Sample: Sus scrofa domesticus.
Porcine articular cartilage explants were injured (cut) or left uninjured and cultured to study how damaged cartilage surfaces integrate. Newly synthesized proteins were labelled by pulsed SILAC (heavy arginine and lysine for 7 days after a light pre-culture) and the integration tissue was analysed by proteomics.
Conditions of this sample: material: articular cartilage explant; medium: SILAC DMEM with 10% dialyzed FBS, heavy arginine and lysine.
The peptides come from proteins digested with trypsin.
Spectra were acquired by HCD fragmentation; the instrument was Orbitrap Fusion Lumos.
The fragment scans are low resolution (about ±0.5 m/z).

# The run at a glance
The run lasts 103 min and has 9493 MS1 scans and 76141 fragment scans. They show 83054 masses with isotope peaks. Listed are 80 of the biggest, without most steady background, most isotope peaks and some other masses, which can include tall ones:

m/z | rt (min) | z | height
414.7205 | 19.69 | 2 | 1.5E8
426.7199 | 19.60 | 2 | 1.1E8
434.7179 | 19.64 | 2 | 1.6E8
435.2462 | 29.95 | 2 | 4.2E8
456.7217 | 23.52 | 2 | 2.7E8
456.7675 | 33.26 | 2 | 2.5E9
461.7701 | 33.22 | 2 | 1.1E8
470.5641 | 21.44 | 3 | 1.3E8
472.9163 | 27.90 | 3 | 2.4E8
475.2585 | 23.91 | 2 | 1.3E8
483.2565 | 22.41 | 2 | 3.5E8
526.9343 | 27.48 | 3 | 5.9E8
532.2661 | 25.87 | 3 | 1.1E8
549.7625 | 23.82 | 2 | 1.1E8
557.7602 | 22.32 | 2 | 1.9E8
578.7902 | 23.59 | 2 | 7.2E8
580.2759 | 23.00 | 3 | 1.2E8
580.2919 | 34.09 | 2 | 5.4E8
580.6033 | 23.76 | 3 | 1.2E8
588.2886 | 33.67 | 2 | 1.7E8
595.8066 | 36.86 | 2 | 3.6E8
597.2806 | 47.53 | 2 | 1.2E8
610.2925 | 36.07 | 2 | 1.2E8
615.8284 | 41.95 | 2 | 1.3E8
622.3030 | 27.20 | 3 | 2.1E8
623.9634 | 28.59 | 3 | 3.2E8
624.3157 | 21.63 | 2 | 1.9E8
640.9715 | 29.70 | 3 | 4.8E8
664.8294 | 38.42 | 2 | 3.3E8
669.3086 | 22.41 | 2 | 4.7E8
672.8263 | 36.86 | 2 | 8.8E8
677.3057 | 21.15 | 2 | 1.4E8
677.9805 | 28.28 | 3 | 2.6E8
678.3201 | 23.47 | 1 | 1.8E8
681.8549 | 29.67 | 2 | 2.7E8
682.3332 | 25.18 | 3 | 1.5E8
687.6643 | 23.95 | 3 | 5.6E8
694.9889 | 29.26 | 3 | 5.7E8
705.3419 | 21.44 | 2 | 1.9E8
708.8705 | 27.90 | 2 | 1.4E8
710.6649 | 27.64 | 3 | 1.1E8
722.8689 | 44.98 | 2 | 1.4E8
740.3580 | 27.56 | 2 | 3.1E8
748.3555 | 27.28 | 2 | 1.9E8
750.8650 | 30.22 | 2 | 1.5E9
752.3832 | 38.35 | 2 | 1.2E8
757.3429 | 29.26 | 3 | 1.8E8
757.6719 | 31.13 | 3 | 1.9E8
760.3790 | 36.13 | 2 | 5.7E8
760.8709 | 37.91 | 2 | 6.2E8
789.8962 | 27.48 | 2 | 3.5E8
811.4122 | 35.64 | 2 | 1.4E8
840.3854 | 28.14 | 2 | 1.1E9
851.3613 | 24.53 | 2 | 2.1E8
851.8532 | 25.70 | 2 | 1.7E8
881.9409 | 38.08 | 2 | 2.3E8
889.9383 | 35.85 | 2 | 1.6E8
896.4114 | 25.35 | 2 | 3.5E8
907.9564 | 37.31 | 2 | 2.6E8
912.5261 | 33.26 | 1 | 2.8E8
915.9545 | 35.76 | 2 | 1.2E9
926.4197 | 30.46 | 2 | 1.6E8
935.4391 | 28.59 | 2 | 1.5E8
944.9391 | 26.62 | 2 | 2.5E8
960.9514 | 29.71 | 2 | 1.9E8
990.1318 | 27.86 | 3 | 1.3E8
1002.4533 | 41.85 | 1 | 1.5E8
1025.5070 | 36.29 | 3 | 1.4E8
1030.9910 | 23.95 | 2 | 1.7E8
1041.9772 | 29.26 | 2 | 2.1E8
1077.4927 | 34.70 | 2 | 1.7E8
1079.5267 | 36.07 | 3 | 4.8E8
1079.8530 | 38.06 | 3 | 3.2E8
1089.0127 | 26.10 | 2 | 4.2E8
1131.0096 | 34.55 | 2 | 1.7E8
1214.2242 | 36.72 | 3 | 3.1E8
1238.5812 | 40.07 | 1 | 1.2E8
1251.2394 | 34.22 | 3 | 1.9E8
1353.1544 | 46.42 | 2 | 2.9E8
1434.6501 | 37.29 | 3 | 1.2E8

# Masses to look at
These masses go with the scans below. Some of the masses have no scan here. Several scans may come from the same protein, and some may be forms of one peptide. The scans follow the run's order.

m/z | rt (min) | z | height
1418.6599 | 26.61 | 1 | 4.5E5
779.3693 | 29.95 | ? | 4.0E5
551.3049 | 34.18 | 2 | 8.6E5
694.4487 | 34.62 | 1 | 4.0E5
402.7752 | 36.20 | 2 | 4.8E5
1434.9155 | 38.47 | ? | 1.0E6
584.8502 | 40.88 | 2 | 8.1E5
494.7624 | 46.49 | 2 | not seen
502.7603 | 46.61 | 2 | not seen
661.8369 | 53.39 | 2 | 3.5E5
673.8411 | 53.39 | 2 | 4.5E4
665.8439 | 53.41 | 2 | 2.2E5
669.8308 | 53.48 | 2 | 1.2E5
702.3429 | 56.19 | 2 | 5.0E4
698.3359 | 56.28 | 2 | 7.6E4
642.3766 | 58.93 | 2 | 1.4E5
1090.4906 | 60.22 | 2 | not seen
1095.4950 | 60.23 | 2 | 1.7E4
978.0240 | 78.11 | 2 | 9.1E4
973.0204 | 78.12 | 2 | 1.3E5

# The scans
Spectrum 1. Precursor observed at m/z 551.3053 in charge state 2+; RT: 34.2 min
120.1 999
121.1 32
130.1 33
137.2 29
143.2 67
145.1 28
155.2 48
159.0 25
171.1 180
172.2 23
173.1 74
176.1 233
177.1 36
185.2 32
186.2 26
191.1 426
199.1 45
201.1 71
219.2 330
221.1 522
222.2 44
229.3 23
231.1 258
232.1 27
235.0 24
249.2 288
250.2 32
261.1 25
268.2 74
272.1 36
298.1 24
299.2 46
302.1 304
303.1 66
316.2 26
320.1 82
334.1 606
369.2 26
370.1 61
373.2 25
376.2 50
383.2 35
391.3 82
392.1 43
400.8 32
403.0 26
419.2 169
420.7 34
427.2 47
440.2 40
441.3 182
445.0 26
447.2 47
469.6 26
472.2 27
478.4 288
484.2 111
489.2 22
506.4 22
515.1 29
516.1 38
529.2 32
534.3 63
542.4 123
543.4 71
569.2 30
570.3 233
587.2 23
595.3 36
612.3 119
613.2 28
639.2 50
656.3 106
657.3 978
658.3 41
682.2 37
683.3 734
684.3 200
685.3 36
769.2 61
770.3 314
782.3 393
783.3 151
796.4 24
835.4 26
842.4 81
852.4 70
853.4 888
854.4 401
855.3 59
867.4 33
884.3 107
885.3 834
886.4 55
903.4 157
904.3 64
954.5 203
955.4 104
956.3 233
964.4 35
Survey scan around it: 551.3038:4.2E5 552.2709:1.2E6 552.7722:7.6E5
Peak assignments: 155.2 (y_1); 221.1 (a_2); 231.1 (b_2-H2O); 249.2 (b_2); 268.2 (y_2); 302.1 (b_3-H2O); 320.1 (b_3); 383.2 (y_3); 419.2 (b_4); 472.2 (b_5-H2O); 484.2 (y_4); 542.4 (precursor-H2O^2+); 612.3 (y_5); 613.2 (y_5 iso1); 683.3 (y_6); 684.3 (y_6 iso1); 782.3 (y_7); 783.3 (y_7 iso1); 835.4 (y_8-H2O); 853.4 (y_8); 854.4 (y_8 iso1); 954.5 (y_9); 955.4 (y_9 iso1)
Best candidate: FTAVAQTDLK(+8) (99%)
Protein: Serpin family E member 2 (A0A8D0X766)

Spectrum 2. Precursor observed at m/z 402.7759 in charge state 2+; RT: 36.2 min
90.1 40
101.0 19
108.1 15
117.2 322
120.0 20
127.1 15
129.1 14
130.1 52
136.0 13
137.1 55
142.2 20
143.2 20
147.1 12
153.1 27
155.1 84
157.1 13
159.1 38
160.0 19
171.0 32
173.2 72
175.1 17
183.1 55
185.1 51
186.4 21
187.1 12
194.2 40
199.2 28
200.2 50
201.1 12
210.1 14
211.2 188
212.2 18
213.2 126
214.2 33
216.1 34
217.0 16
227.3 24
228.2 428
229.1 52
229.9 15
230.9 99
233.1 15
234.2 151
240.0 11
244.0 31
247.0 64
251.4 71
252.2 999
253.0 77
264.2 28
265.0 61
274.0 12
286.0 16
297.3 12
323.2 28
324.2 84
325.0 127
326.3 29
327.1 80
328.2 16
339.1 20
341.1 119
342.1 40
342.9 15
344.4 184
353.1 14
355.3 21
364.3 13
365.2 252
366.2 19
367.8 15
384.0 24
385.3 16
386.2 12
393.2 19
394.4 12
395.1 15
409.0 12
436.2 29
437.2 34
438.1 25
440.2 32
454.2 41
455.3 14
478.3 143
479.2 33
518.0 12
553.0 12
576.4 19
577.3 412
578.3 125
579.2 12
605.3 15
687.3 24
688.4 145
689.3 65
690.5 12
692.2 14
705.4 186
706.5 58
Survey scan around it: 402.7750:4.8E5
Peak assignments: 137.1 (y_1-H2O); 155.1 (y_1); 200.2 (a_2); 211.2 (b_2-NH3); 228.2 (b_2); 234.2 (y_2-H2O); 252.2 (y_2); 327.1 (b_3); 365.2 (y_3); 366.2 (y_3 iso1); 440.2 (b_4); 478.3 (y_4); 479.2 (y_4 iso1); 577.3 (y_5); 578.3 (y_5 iso1); 688.4 (y_6-NH3); 689.3 (y_6-NH3 iso1); 705.4 (y_6); 706.5 (y_6 iso1)
Best candidate: VQVILPK(+8) (99%)
Protein: Serpin family E member 2 (A0A8D0X766)

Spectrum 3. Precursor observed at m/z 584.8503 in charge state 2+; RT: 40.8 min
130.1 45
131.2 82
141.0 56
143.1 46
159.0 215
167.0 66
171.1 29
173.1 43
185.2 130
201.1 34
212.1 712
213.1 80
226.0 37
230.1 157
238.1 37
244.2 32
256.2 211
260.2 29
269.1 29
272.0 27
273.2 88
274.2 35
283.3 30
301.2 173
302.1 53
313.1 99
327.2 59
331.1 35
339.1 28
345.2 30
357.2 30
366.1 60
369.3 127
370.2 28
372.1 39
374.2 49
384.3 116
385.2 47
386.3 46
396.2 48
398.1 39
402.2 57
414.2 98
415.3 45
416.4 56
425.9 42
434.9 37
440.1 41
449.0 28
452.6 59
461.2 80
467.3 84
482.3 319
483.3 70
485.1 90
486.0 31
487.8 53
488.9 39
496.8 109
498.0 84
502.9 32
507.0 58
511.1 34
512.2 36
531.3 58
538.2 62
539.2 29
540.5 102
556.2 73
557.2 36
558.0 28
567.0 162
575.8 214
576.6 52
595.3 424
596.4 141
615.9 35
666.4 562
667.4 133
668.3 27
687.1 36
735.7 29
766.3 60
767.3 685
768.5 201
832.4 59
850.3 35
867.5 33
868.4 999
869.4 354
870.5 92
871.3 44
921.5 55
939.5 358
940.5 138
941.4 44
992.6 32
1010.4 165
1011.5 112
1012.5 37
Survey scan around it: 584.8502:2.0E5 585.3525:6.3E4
Peak assignments: 131.2 (a_2); 141.0 (b_2-H2O); 159.0 (b_2); 185.2 (y_1); 212.1 (b_3-H2O); 230.1 (b_3); 238.1 (y_2-H2O); 256.2 (y_2); 273.2 (a_4); 301.2 (b_4); 369.3 (y_3); 370.2 (y_3 iso1); 374.2 (a_5); 384.3 (y_7^2+ or b_5-H2O); 402.2 (b_5); 482.3 (y_4); 483.3 (y_4 iso1); 485.1 (b_6-H2O); 486.0 (b_6-H2O iso1); 496.8 (y_10-H2O^2+); 540.5 (y_11-H2O^2+); 556.2 (b_7-H2O); 557.2 (b_7-H2O iso1); 575.8 (precursor-H2O^2+); 595.3 (y_5); 596.4 (y_5 iso1); 666.4 (y_6); 667.4 (y_6 iso1); 767.3 (y_7); 768.5 (y_7 iso1); 868.4 (y_8); 869.4 (y_8 iso1); 921.5 (y_9-H2O); 939.5 (y_9); 940.5 (y_9 iso1); 992.6 (y_10-H2O); 1010.4 (y_10); 1011.5 (y_10 iso1)
Best candidate: ASAATTAILIAR(+10) (99%)
Protein: Serpin family E member 2 (A0A8D0X766)

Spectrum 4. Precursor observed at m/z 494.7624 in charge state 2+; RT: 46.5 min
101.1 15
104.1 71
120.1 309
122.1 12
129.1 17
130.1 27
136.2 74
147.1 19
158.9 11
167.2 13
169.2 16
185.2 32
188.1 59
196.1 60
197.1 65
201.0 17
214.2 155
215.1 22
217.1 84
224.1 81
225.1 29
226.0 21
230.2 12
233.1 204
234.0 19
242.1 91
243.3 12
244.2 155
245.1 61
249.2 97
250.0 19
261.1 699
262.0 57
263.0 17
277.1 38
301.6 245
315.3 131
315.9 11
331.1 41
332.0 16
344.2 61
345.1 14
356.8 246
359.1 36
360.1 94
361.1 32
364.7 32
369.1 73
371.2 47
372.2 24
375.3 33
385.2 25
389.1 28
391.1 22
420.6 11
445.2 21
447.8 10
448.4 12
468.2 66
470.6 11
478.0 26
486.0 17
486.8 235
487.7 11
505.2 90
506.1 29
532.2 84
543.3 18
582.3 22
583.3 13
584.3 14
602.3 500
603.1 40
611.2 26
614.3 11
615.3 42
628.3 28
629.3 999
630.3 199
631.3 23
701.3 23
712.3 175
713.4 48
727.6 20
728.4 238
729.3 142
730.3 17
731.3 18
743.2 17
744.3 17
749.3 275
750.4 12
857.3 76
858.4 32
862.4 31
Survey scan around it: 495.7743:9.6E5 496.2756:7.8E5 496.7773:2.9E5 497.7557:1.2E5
Peak assignments: 120.1 (F immonium); 185.2 (y_1); 233.1 (a_2); 261.1 (b_2); 315.3 (y_5^2+); 360.1 (b_3); 361.1 (b_3 iso1); 364.7 (y_6^2+); 385.2 (y_3); 532.2 (y_4); 629.3 (y_5); 630.3 (y_5 iso1); 728.4 (y_6); 729.3 (y_6 iso1)
Best candidate: MEVPFVTR(+10) (99%)
Protein: Serpin family E member 2 (A0A8D0X766)

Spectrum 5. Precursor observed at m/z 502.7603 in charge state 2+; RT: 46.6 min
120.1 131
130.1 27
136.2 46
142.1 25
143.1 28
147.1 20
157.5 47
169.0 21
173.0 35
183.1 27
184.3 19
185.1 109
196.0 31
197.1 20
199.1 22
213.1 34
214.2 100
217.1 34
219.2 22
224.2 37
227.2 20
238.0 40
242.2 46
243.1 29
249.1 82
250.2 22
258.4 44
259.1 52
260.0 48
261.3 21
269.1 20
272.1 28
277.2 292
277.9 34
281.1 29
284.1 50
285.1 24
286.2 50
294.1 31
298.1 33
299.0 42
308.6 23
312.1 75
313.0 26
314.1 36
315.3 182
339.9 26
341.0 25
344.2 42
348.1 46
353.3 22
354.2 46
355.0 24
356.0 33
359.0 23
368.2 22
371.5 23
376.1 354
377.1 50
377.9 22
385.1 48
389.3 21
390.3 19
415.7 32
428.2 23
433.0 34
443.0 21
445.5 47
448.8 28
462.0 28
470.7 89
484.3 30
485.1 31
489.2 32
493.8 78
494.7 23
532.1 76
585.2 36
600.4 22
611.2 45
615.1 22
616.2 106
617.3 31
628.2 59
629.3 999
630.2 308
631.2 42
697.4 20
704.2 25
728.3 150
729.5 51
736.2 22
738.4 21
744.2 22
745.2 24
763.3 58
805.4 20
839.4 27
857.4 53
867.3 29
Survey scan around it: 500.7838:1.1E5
Compared with scan 4, the neutral mass is about 16.00 Da heavier. The peaks in common include scan 4's y_1, y_3, y_5, y_5^2+ and y_6. Moved by the same mass: scan 4's b_2 to 277.2, b_3 to 376.1.
Peak assignments: 185.1 (y_1); 249.1 (a_2); 259.1 (b_2-H2O); 277.2 (b_2); 286.2 (y_2); 315.3 (y_5^2+); 348.1 (a_3); 376.1 (b_3); 377.1 (b_3 iso1); 385.1 (y_3); 629.3 (y_5); 630.2 (y_5 iso1); 728.3 (y_6); 729.5 (y_6 iso1); 839.4 (y_7-H2O); 857.4 (y_7)
Best candidate: M(ox)EVPFVTR(+10) (99%)
Protein: Serpin family E member 2 (A0A8D0X766)

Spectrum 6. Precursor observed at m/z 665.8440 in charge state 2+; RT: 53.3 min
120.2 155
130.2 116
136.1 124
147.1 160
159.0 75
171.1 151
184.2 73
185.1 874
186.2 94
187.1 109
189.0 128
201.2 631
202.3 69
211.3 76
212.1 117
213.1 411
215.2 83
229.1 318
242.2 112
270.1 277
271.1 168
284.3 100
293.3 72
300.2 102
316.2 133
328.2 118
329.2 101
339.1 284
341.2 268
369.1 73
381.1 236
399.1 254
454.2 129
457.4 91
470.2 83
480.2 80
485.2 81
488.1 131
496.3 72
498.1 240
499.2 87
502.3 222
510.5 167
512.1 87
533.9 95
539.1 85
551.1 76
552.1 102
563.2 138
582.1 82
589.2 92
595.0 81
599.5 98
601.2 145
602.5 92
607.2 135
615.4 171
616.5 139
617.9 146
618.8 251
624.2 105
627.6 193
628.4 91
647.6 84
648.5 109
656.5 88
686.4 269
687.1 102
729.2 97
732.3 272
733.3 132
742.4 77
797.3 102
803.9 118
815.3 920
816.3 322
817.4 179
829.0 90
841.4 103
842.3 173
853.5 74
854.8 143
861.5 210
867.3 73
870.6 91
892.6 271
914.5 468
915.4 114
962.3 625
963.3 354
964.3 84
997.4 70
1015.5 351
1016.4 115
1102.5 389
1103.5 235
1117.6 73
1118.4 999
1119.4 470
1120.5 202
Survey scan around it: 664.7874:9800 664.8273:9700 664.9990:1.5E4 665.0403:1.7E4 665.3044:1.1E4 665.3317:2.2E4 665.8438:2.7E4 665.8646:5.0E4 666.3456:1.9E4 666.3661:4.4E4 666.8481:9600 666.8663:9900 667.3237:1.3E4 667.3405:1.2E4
Peak assignments: 185.1 (a_2); 213.1 (b_2); 242.2 (a_3 or y_2); 270.1 (b_3); 339.1 (y_3); 341.2 (a_4); 369.1 (b_4); 454.2 (y_4); 470.2 (b_5); 601.2 (y_5); 732.3 (y_6); 733.3 (y_6 iso1); 962.3 (y_8); 963.3 (y_8 iso1); 1118.4 (y_10); 1119.4 (y_10 iso1)
Best candidate: VLGVTEMFDPSK(+8) (99%)
Protein: Serpin family E member 2 (A0A8D0X766)

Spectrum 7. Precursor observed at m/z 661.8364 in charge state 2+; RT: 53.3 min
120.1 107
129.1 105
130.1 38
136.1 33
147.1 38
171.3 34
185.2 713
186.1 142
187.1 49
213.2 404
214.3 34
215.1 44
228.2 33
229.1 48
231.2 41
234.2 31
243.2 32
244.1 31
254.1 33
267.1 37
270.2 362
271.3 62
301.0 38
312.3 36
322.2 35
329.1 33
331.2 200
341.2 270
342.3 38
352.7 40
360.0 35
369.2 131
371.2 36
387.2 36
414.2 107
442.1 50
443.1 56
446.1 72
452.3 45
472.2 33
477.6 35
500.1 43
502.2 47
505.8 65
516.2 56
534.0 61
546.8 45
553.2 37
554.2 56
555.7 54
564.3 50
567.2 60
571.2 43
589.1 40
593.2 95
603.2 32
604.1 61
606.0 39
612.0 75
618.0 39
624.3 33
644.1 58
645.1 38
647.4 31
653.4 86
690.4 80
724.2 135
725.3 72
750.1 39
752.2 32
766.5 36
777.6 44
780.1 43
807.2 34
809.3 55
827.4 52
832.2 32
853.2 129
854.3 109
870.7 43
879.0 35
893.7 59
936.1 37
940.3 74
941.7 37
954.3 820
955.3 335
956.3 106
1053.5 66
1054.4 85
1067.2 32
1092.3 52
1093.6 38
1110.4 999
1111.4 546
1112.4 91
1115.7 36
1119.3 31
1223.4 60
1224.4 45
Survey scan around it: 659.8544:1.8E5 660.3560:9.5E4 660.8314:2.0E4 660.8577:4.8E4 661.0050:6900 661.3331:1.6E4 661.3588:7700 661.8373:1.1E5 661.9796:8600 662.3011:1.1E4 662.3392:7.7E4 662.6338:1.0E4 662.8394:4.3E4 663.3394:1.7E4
Against scan 6, the neutral mass is about 8.02 Da lighter. Shared peaks include that scan's b_2, b_3 and b_4. Shifted by that mass: that scan's y_3 to 331.2, y_4 to 446.1, y_5 to 593.2, y_6 to 724.2, y_8 to 954.3.
Peak assignments: 120.1 (F immonium); 129.1 (y_1-H2O); 147.1 (y_1); 185.2 (a_2); 213.2 (b_2); 270.2 (b_3); 331.2 (y_3); 341.2 (a_4); 369.2 (b_4); 442.1 (a_5); 446.1 (y_4); 593.2 (y_5); 724.2 (y_6); 725.3 (y_6 iso1); 853.2 (y_7); 954.3 (y_8); 955.3 (y_8 iso1); 1053.5 (y_9); 1092.3 (y_10-H2O); 1110.4 (y_10); 1111.4 (y_10 iso1); 1223.4 (y_11); 1224.4 (y_11 iso1)
Best candidate: VLGVTEMFDPSK (99%)
Protein: Serpin family E member 2 (A0A8D0X766)

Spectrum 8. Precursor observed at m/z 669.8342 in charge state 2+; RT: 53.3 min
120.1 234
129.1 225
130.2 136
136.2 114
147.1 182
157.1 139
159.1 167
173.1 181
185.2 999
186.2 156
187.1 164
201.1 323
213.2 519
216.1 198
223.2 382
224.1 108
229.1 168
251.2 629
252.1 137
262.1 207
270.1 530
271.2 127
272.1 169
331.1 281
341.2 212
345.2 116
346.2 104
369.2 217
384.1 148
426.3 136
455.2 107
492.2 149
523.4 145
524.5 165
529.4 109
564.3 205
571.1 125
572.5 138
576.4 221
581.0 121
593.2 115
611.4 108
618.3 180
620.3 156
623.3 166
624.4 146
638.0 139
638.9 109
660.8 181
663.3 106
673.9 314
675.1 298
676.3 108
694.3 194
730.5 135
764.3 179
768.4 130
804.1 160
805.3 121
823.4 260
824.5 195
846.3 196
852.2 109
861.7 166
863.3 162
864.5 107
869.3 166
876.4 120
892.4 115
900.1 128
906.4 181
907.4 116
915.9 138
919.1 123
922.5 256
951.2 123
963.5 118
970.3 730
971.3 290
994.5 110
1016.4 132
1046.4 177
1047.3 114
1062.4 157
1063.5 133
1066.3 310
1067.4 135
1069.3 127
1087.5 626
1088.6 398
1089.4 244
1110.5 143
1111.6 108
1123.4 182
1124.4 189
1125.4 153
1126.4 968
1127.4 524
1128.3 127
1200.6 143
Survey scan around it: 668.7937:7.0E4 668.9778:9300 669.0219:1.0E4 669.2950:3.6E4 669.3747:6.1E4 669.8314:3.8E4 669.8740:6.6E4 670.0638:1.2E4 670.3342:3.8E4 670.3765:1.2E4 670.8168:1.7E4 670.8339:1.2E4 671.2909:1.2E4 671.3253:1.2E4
Against scan 7, this peptide measures about 16.00 Da heavier. Shared peaks include that scan's b_2, b_3, b_4, y_1, y_3 and y_5. Moved by the same mass: scan 7's y_7 to 869.3, y_8 to 970.3, y_9 to 1069.3, y_10 to 1126.4.
Peak assignments: 120.1 (F immonium); 147.1 (y_1); 185.2 (a_2); 213.2 (b_2); 216.1 (y_2-H2O); 270.1 (b_3); 331.1 (y_3); 341.2 (a_4); 369.2 (b_4); 593.2 (y_5); 620.3 (y_11^2+); 660.8 (precursor-H2O^2+); 869.3 (y_7); 970.3 (y_8); 971.3 (y_8 iso1); 1069.3 (y_9); 1087.5 (b_10-H2O); 1088.6 (b_10-H2O iso1); 1126.4 (y_10); 1127.4 (y_10 iso1)
Best candidate: VLGVTEM(ox)FDPSK (99%)
Protein: Serpin family E member 2 (A0A8D0X766)

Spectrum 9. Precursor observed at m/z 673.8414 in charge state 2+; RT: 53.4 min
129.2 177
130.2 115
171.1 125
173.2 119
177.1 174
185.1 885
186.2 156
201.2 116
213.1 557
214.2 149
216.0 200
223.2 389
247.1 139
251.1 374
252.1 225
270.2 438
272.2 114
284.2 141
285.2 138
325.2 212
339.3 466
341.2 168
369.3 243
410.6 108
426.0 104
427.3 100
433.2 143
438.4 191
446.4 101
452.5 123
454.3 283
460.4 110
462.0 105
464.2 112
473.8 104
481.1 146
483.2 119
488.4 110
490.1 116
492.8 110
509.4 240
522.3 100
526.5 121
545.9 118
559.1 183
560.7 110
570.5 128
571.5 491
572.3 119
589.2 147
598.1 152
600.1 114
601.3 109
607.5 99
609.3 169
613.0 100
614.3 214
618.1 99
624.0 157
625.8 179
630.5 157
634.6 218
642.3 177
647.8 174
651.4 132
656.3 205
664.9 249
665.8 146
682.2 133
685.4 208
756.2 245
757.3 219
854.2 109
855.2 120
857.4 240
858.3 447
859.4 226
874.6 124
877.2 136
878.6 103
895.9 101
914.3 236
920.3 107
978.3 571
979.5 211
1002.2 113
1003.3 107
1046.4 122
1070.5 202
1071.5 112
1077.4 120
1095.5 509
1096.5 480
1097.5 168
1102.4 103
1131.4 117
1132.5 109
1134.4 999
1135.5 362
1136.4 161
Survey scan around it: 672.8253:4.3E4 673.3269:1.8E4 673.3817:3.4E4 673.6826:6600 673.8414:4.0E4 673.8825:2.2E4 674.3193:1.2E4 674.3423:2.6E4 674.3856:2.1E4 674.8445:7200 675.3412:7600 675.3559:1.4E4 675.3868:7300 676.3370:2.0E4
Relative to scan 8, this peptide measures about 8.01 Da heavier. Recurring here: scan 8's b_2, b_3 and b_4. Shifted by that mass: that scan's y_3 to 339.3, y_7 to 877.2, y_8 to 978.3, y_9 to 1077.4, y_10 to 1134.4.
Peak assignments: 185.1 (a_2); 213.1 (b_2); 270.2 (b_3); 339.3 (y_3); 341.2 (a_4); 369.3 (b_4); 454.3 (y_4); 664.9 (precursor-H2O^2+); 877.2 (y_7); 978.3 (y_8); 979.5 (y_8 iso1); 1077.4 (y_9); 1134.4 (y_10); 1135.5 (y_10 iso1)
Best candidate: VLGVTEM(ox)FDPSK(+8) (99%)
Protein: Serpin family E member 2 (A0A8D0X766)

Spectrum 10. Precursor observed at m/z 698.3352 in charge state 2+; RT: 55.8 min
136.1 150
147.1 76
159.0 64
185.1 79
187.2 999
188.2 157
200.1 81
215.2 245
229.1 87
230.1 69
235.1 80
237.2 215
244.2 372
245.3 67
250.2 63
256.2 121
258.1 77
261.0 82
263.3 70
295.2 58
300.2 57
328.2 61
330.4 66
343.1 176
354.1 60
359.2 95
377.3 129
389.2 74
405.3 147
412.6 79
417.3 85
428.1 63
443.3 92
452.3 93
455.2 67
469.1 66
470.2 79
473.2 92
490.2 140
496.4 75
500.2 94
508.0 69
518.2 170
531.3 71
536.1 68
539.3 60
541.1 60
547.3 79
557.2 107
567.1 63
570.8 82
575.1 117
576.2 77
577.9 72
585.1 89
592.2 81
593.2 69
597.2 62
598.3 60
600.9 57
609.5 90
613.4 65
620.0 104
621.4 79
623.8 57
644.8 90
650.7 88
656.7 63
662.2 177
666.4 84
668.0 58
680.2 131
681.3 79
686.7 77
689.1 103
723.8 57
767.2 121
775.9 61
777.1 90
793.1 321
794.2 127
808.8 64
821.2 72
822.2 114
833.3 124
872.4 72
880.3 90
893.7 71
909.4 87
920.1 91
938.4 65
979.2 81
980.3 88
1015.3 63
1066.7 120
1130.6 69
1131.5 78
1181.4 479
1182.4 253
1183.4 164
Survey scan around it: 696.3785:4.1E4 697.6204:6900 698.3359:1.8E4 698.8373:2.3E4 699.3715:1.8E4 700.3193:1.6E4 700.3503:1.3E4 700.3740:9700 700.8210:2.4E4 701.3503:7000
Peak assignments: 147.1 (y_1); 159.0 (W immonium); 187.2 (a_2); 215.2 (b_2); 244.2 (y_2); 343.1 (y_3); 389.2 (a_4); 417.3 (b_4); 490.2 (y_8^2+); 557.2 (y_5-H2O); 575.1 (y_5 or a_5); 585.1 (b_5-H2O); 662.2 (y_6); 689.1 (precursor-H2O^2+); 793.1 (y_7); 794.2 (y_7 iso1); 821.2 (b_7); 979.2 (y_8); 1181.4 (y_10); 1182.4 (y_10 iso1)
Best candidate: TIDSWMSTMVPK (99%)
Protein: Serpin family E member 2 (A0A8D0X766)

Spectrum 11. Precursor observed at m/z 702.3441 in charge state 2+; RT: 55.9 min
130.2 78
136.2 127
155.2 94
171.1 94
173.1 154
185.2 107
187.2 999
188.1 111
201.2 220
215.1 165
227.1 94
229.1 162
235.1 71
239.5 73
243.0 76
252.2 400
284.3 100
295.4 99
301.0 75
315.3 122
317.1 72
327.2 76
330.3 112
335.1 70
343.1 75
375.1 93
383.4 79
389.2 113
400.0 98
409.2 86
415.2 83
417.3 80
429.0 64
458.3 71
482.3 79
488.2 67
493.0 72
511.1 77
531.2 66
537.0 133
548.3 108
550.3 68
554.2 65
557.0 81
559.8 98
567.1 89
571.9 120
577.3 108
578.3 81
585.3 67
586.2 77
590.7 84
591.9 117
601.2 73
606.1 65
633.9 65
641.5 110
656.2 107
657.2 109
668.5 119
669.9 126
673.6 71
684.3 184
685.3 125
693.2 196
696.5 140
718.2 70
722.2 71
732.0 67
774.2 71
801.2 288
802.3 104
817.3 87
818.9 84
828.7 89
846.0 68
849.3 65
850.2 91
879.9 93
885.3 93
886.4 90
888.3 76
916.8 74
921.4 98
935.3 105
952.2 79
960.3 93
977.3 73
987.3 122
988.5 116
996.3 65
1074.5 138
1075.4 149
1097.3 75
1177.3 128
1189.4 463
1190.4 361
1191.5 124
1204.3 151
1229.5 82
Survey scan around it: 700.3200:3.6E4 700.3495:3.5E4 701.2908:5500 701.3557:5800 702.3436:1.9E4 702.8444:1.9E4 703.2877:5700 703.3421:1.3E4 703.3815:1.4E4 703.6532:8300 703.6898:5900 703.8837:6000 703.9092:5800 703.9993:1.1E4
Compared with scan 10, the neutral mass is about 8.02 Da heavier. The peaks in common include scan 10's b_2 and b_4. Moved by the same mass: scan 10's y_1 to 155.2, y_2 to 252.2, y_7 to 801.2, y_8 to 987.3, y_10 to 1189.4.
Peak assignments: 155.2 (y_1); 187.2 (a_2); 215.1 (b_2); 235.1 (y_2-NH3); 252.2 (y_2); 330.3 (b_3); 389.2 (a_4); 417.3 (b_4); 482.3 (y_4); 585.3 (b_5-H2O); 693.2 (precursor-H2O^2+); 801.2 (y_7); 802.3 (y_7 iso1); 987.3 (y_8); 1074.5 (y_9); 1189.4 (y_10); 1190.4 (y_10 iso1)
Best candidate: TIDSWMSTMVPK(+8) (99%)
Protein: Serpin family E member 2 (A0A8D0X766)

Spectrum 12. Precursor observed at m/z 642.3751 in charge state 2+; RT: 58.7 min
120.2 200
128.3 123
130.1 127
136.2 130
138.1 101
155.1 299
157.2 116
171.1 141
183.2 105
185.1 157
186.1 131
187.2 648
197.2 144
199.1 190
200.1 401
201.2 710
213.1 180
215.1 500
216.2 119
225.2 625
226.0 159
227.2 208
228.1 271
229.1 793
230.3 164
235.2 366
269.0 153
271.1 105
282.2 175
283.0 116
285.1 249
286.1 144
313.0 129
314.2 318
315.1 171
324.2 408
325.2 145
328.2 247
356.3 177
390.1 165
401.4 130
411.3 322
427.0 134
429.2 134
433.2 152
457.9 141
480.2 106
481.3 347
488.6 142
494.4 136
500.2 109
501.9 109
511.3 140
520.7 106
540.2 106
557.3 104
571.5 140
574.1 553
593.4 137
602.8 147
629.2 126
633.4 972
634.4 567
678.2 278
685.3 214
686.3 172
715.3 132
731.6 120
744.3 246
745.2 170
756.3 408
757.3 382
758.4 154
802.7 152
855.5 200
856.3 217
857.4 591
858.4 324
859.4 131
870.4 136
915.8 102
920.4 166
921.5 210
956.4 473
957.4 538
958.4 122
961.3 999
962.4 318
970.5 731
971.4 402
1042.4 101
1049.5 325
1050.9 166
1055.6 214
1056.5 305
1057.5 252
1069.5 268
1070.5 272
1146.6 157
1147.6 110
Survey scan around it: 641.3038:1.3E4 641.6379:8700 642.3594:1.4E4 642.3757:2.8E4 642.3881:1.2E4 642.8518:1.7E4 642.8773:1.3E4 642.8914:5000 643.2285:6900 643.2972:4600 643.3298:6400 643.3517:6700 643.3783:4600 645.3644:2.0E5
Peak assignments: 120.2 (F immonium); 138.1 (y_1-NH3); 155.1 (y_1); 201.2 (a_2); 229.1 (b_2); 328.2 (b_3); 401.4 (y_3); 411.3 (b_4-H2O); 429.2 (b_4); 500.2 (y_4); 571.5 (y_5); 633.4 (precursor-H2O^2+); 685.3 (y_6); 756.3 (y_7); 855.5 (y_8); 956.4 (y_9); 1055.6 (y_10)
Best candidate: DIVTVANAVFVK(+8) (99%)
Protein: Serpin family E member 2 (A0A8D0X766)

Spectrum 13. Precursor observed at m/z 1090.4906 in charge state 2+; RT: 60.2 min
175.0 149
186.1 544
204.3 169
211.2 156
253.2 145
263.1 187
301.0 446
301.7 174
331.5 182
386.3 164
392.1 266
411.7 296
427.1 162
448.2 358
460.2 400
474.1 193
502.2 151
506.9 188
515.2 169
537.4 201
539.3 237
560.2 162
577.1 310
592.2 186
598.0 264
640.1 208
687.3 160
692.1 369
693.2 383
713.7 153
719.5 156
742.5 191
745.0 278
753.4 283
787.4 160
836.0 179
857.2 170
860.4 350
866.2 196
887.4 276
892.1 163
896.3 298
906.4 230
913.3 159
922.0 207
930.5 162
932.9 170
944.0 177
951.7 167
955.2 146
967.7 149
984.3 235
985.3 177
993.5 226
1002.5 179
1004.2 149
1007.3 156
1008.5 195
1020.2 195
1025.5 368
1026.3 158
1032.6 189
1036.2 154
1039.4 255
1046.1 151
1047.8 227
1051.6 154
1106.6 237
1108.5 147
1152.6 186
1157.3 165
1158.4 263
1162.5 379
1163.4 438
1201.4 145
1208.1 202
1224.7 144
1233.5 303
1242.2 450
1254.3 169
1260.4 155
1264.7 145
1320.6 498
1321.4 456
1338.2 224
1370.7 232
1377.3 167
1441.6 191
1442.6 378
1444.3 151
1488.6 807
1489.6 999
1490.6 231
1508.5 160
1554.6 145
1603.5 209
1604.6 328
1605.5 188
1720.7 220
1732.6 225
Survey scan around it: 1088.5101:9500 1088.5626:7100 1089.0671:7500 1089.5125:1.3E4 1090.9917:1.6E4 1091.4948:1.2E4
Peak assignments: 175.0 (y_1); 186.1 (b_2); 301.0 (b_3); 448.2 (b_4); 460.2 (y_3); 560.2 (b_5-NH3); 577.1 (b_5); 687.3 (y_5); 692.1 (b_6); 745.0 (y_13^2+); 860.4 (b_8); 887.4 (y_7); 1002.5 (y_8); 1162.5 (y_9); 1233.5 (y_10); 1320.6 (y_11); 1321.4 (y_11 iso1); 1488.6 (y_13); 1603.5 (y_14); 1720.7 (b_16)
Best candidate: NADFEDPASAC(cam)DSINLWVR (99%)
Protein: Serpin family E member 2 (A0A8D0X766)

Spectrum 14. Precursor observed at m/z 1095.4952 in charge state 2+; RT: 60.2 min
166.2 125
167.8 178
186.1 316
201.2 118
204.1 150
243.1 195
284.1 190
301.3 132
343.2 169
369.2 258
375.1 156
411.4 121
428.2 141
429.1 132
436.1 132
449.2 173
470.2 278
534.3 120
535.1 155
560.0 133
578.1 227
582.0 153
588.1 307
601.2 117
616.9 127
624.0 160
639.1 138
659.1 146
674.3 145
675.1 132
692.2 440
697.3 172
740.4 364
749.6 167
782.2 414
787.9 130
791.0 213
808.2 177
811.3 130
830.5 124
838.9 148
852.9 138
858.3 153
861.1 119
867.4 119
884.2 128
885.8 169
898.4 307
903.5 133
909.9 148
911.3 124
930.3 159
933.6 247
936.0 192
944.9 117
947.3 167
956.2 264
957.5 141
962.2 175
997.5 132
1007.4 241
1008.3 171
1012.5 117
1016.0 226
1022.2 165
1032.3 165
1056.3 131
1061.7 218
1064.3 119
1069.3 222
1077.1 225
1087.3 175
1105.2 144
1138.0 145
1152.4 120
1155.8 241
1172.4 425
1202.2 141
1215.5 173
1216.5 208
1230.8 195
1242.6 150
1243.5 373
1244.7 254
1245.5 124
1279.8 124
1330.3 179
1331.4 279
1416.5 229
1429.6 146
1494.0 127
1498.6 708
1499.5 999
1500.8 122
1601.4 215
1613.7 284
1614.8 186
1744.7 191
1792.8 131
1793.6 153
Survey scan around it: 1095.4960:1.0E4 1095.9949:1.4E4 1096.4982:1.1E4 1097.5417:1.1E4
Against scan 13, this peptide measures about 10.01 Da heavier. Shared peaks include scan 13's b_2 and b_6. Moved by the same mass: that scan's y_3 to 470.2, y_5 to 697.3, y_8 to 1012.5, y_9 to 1172.4, y_10 to 1243.5.
Peak assignments: 186.1 (b_2); 284.1 (y_2); 470.2 (y_3); 560.0 (b_5-NH3); 674.3 (b_6-H2O); 692.2 (b_6); 697.3 (y_5); 930.3 (b_9-NH3); 947.3 (b_9); 1012.5 (y_8); 1172.4 (y_9); 1243.5 (y_10); 1244.7 (y_10 iso1); 1498.6 (y_13); 1613.7 (y_14); 1614.8 (y_14 iso1)
Best candidate: NADFEDPASAC(cam)DSINLWVR(+10) (99%)
Protein: Serpin family E member 2 (A0A8D0X766)

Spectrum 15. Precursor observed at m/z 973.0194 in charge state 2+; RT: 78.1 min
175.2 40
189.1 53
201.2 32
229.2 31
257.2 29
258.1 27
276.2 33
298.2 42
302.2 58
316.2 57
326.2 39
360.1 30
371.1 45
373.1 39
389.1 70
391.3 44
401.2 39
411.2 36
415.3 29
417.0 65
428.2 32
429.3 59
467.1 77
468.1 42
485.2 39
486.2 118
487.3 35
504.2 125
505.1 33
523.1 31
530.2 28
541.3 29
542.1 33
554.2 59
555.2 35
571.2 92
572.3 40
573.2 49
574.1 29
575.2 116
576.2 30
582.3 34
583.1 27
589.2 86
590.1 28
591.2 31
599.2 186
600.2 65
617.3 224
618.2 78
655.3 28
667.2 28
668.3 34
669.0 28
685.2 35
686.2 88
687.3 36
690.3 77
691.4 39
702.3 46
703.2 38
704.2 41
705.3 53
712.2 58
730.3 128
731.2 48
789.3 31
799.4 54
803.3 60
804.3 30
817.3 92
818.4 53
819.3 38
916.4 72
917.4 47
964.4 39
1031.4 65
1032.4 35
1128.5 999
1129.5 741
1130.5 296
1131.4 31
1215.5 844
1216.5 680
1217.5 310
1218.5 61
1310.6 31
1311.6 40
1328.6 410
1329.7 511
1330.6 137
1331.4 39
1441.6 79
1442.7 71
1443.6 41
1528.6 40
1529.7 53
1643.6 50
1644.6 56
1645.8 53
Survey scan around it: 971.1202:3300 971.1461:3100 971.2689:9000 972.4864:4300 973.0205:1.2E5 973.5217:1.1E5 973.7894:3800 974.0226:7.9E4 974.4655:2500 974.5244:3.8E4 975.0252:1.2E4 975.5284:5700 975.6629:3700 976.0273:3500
Peak assignments: 189.1 (b_2); 276.2 (y_2); 302.2 (b_3); 371.1 (y_3-H2O); 417.0 (b_4); 486.2 (b_5-H2O); 487.3 (b_5-H2O iso1); 504.2 (b_5); 505.1 (b_5 iso1); 575.2 (y_5); 576.2 (y_5 iso1); 589.2 (a_6); 599.2 (b_6-H2O); 617.3 (b_6); 618.2 (b_6 iso1); 690.3 (y_6); 691.4 (y_6 iso1); 702.3 (a_7); 712.2 (b_7-H2O); 730.3 (b_7); 731.2 (b_7 iso1); 789.3 (a_8); 799.4 (b_8-H2O); 803.3 (y_7); 804.3 (y_7 iso1); 817.3 (b_8); 818.4 (b_8 iso1); 916.4 (y_8); 917.4 (y_8 iso1); 1128.5 (y_10); 1129.5 (y_10 iso1); 1215.5 (y_11); 1216.5 (y_11 iso1); 1310.6 (y_12-H2O); 1311.6 (y_12-NH3); 1328.6 (y_12); 1441.6 (y_13); 1442.7 (y_13 iso1)
Best candidate: GMIDSLLSPDLLDSVLTR (99%)
Protein: Serpin family E member 2 (A0A8D0X766)

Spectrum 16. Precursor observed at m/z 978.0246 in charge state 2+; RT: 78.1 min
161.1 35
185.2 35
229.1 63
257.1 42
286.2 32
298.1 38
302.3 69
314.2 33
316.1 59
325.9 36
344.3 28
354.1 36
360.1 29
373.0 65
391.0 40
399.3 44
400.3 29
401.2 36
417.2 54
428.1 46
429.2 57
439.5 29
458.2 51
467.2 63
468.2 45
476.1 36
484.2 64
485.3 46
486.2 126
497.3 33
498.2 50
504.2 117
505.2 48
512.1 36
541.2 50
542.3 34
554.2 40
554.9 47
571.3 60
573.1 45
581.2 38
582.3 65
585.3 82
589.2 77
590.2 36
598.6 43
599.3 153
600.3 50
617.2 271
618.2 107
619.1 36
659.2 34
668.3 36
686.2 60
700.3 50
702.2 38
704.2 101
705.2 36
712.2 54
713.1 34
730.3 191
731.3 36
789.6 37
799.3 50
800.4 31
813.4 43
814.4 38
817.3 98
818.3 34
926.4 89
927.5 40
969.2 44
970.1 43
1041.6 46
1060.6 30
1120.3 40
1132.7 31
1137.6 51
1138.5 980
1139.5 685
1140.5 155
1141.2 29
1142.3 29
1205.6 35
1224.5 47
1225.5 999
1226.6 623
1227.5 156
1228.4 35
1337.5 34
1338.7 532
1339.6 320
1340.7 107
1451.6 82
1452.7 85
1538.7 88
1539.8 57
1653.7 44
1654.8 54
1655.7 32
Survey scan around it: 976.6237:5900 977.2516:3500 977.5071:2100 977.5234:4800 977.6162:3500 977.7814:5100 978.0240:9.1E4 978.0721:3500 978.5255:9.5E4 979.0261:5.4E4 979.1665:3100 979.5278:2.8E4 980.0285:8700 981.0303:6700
Compared with scan 15, this peptide measures about 10.01 Da heavier. Recurring here: that scan's b_4, b_5, b_6, b_7 and b_8. Shifted by that mass: scan 15's y_2 to 286.2, y_5 to 585.3, y_6 to 700.3, y_7 to 813.4, y_8 to 926.4.
Peak assignments: 161.1 (a_2); 286.2 (y_2); 399.3 (y_3); 417.2 (b_4); 476.1 (a_5); 486.2 (b_5-H2O); 498.2 (y_4); 504.2 (b_5); 505.2 (b_5 iso1); 585.3 (y_5); 589.2 (a_6); 599.3 (b_6-H2O); 600.3 (b_6-H2O iso1); 617.2 (b_6); 618.2 (b_6 iso1); 700.3 (y_6); 702.2 (a_7); 712.2 (b_7-H2O); 730.3 (b_7); 731.3 (b_7 iso1); 799.3 (b_8-H2O); 800.4 (b_8-H2O iso1); 813.4 (y_7); 817.3 (b_8); 818.3 (b_8 iso1); 926.4 (y_8); 927.5 (y_8 iso1); 1041.6 (y_9); 1138.5 (y_10); 1139.5 (y_10 iso1); 1225.5 (y_11); 1226.6 (y_11 iso1); 1338.7 (y_12); 1339.6 (y_12 iso1); 1451.6 (y_13); 1452.7 (y_13 iso1); 1538.7 (y_14); 1539.8 (y_14 iso1)
Best candidate: GMIDSLLSPDLLDSVLTR(+10) (99%)
Protein: Serpin family E member 2 (A0A8D0X766)

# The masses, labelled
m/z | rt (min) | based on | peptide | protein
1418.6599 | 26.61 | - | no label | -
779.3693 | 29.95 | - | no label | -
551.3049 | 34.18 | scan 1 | FTAVAQTDLK(+8) | Serpin family E member 2 (A0A8D0X766)
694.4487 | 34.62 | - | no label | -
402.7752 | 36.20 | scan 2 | VQVILPK(+8) | Serpin family E member 2 (A0A8D0X766)
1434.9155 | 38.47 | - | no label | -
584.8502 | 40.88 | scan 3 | ASAATTAILIAR(+10) | Serpin family E member 2 (A0A8D0X766)
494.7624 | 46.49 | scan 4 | MEVPFVTR(+10) | Serpin family E member 2 (A0A8D0X766)
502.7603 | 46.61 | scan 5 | M(ox)EVPFVTR(+10) | Serpin family E member 2 (A0A8D0X766)
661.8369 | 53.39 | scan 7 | VLGVTEMFDPSK | Serpin family E member 2 (A0A8D0X766)
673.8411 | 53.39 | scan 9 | VLGVTEM(ox)FDPSK(+8) | Serpin family E member 2 (A0A8D0X766)
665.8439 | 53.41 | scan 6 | VLGVTEMFDPSK(+8) | Serpin family E member 2 (A0A8D0X766)
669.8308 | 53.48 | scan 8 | VLGVTEM(ox)FDPSK | Serpin family E member 2 (A0A8D0X766)
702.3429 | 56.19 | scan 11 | TIDSWMSTMVPK(+8) | Serpin family E member 2 (A0A8D0X766)
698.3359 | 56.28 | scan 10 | TIDSWMSTMVPK | Serpin family E member 2 (A0A8D0X766)
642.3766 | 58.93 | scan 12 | DIVTVANAVFVK(+8) | Serpin family E member 2 (A0A8D0X766)
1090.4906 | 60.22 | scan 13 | NADFEDPASAC(cam)DSINLWVR | Serpin family E member 2 (A0A8D0X766)
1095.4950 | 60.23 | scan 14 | NADFEDPASAC(cam)DSINLWVR(+10) | Serpin family E member 2 (A0A8D0X766)
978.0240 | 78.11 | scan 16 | GMIDSLLSPDLLDSVLTR(+10) | Serpin family E member 2 (A0A8D0X766)
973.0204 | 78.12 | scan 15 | GMIDSLLSPDLLDSVLTR | Serpin family E member 2 (A0A8D0X766)

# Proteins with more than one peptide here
- Scans 1, 2, 3, 4, 5, 6, 7, 8, 9, 10, 11, 12, 13, 14, 15 and 16: 9 peptides of Serpin family E member 2 (A0A8D0X766). These scans cover residues 106-117, 122-129, 140-158, 163-180, 276-287, 289-305, 310-321 and 353-364 of its 417 residues.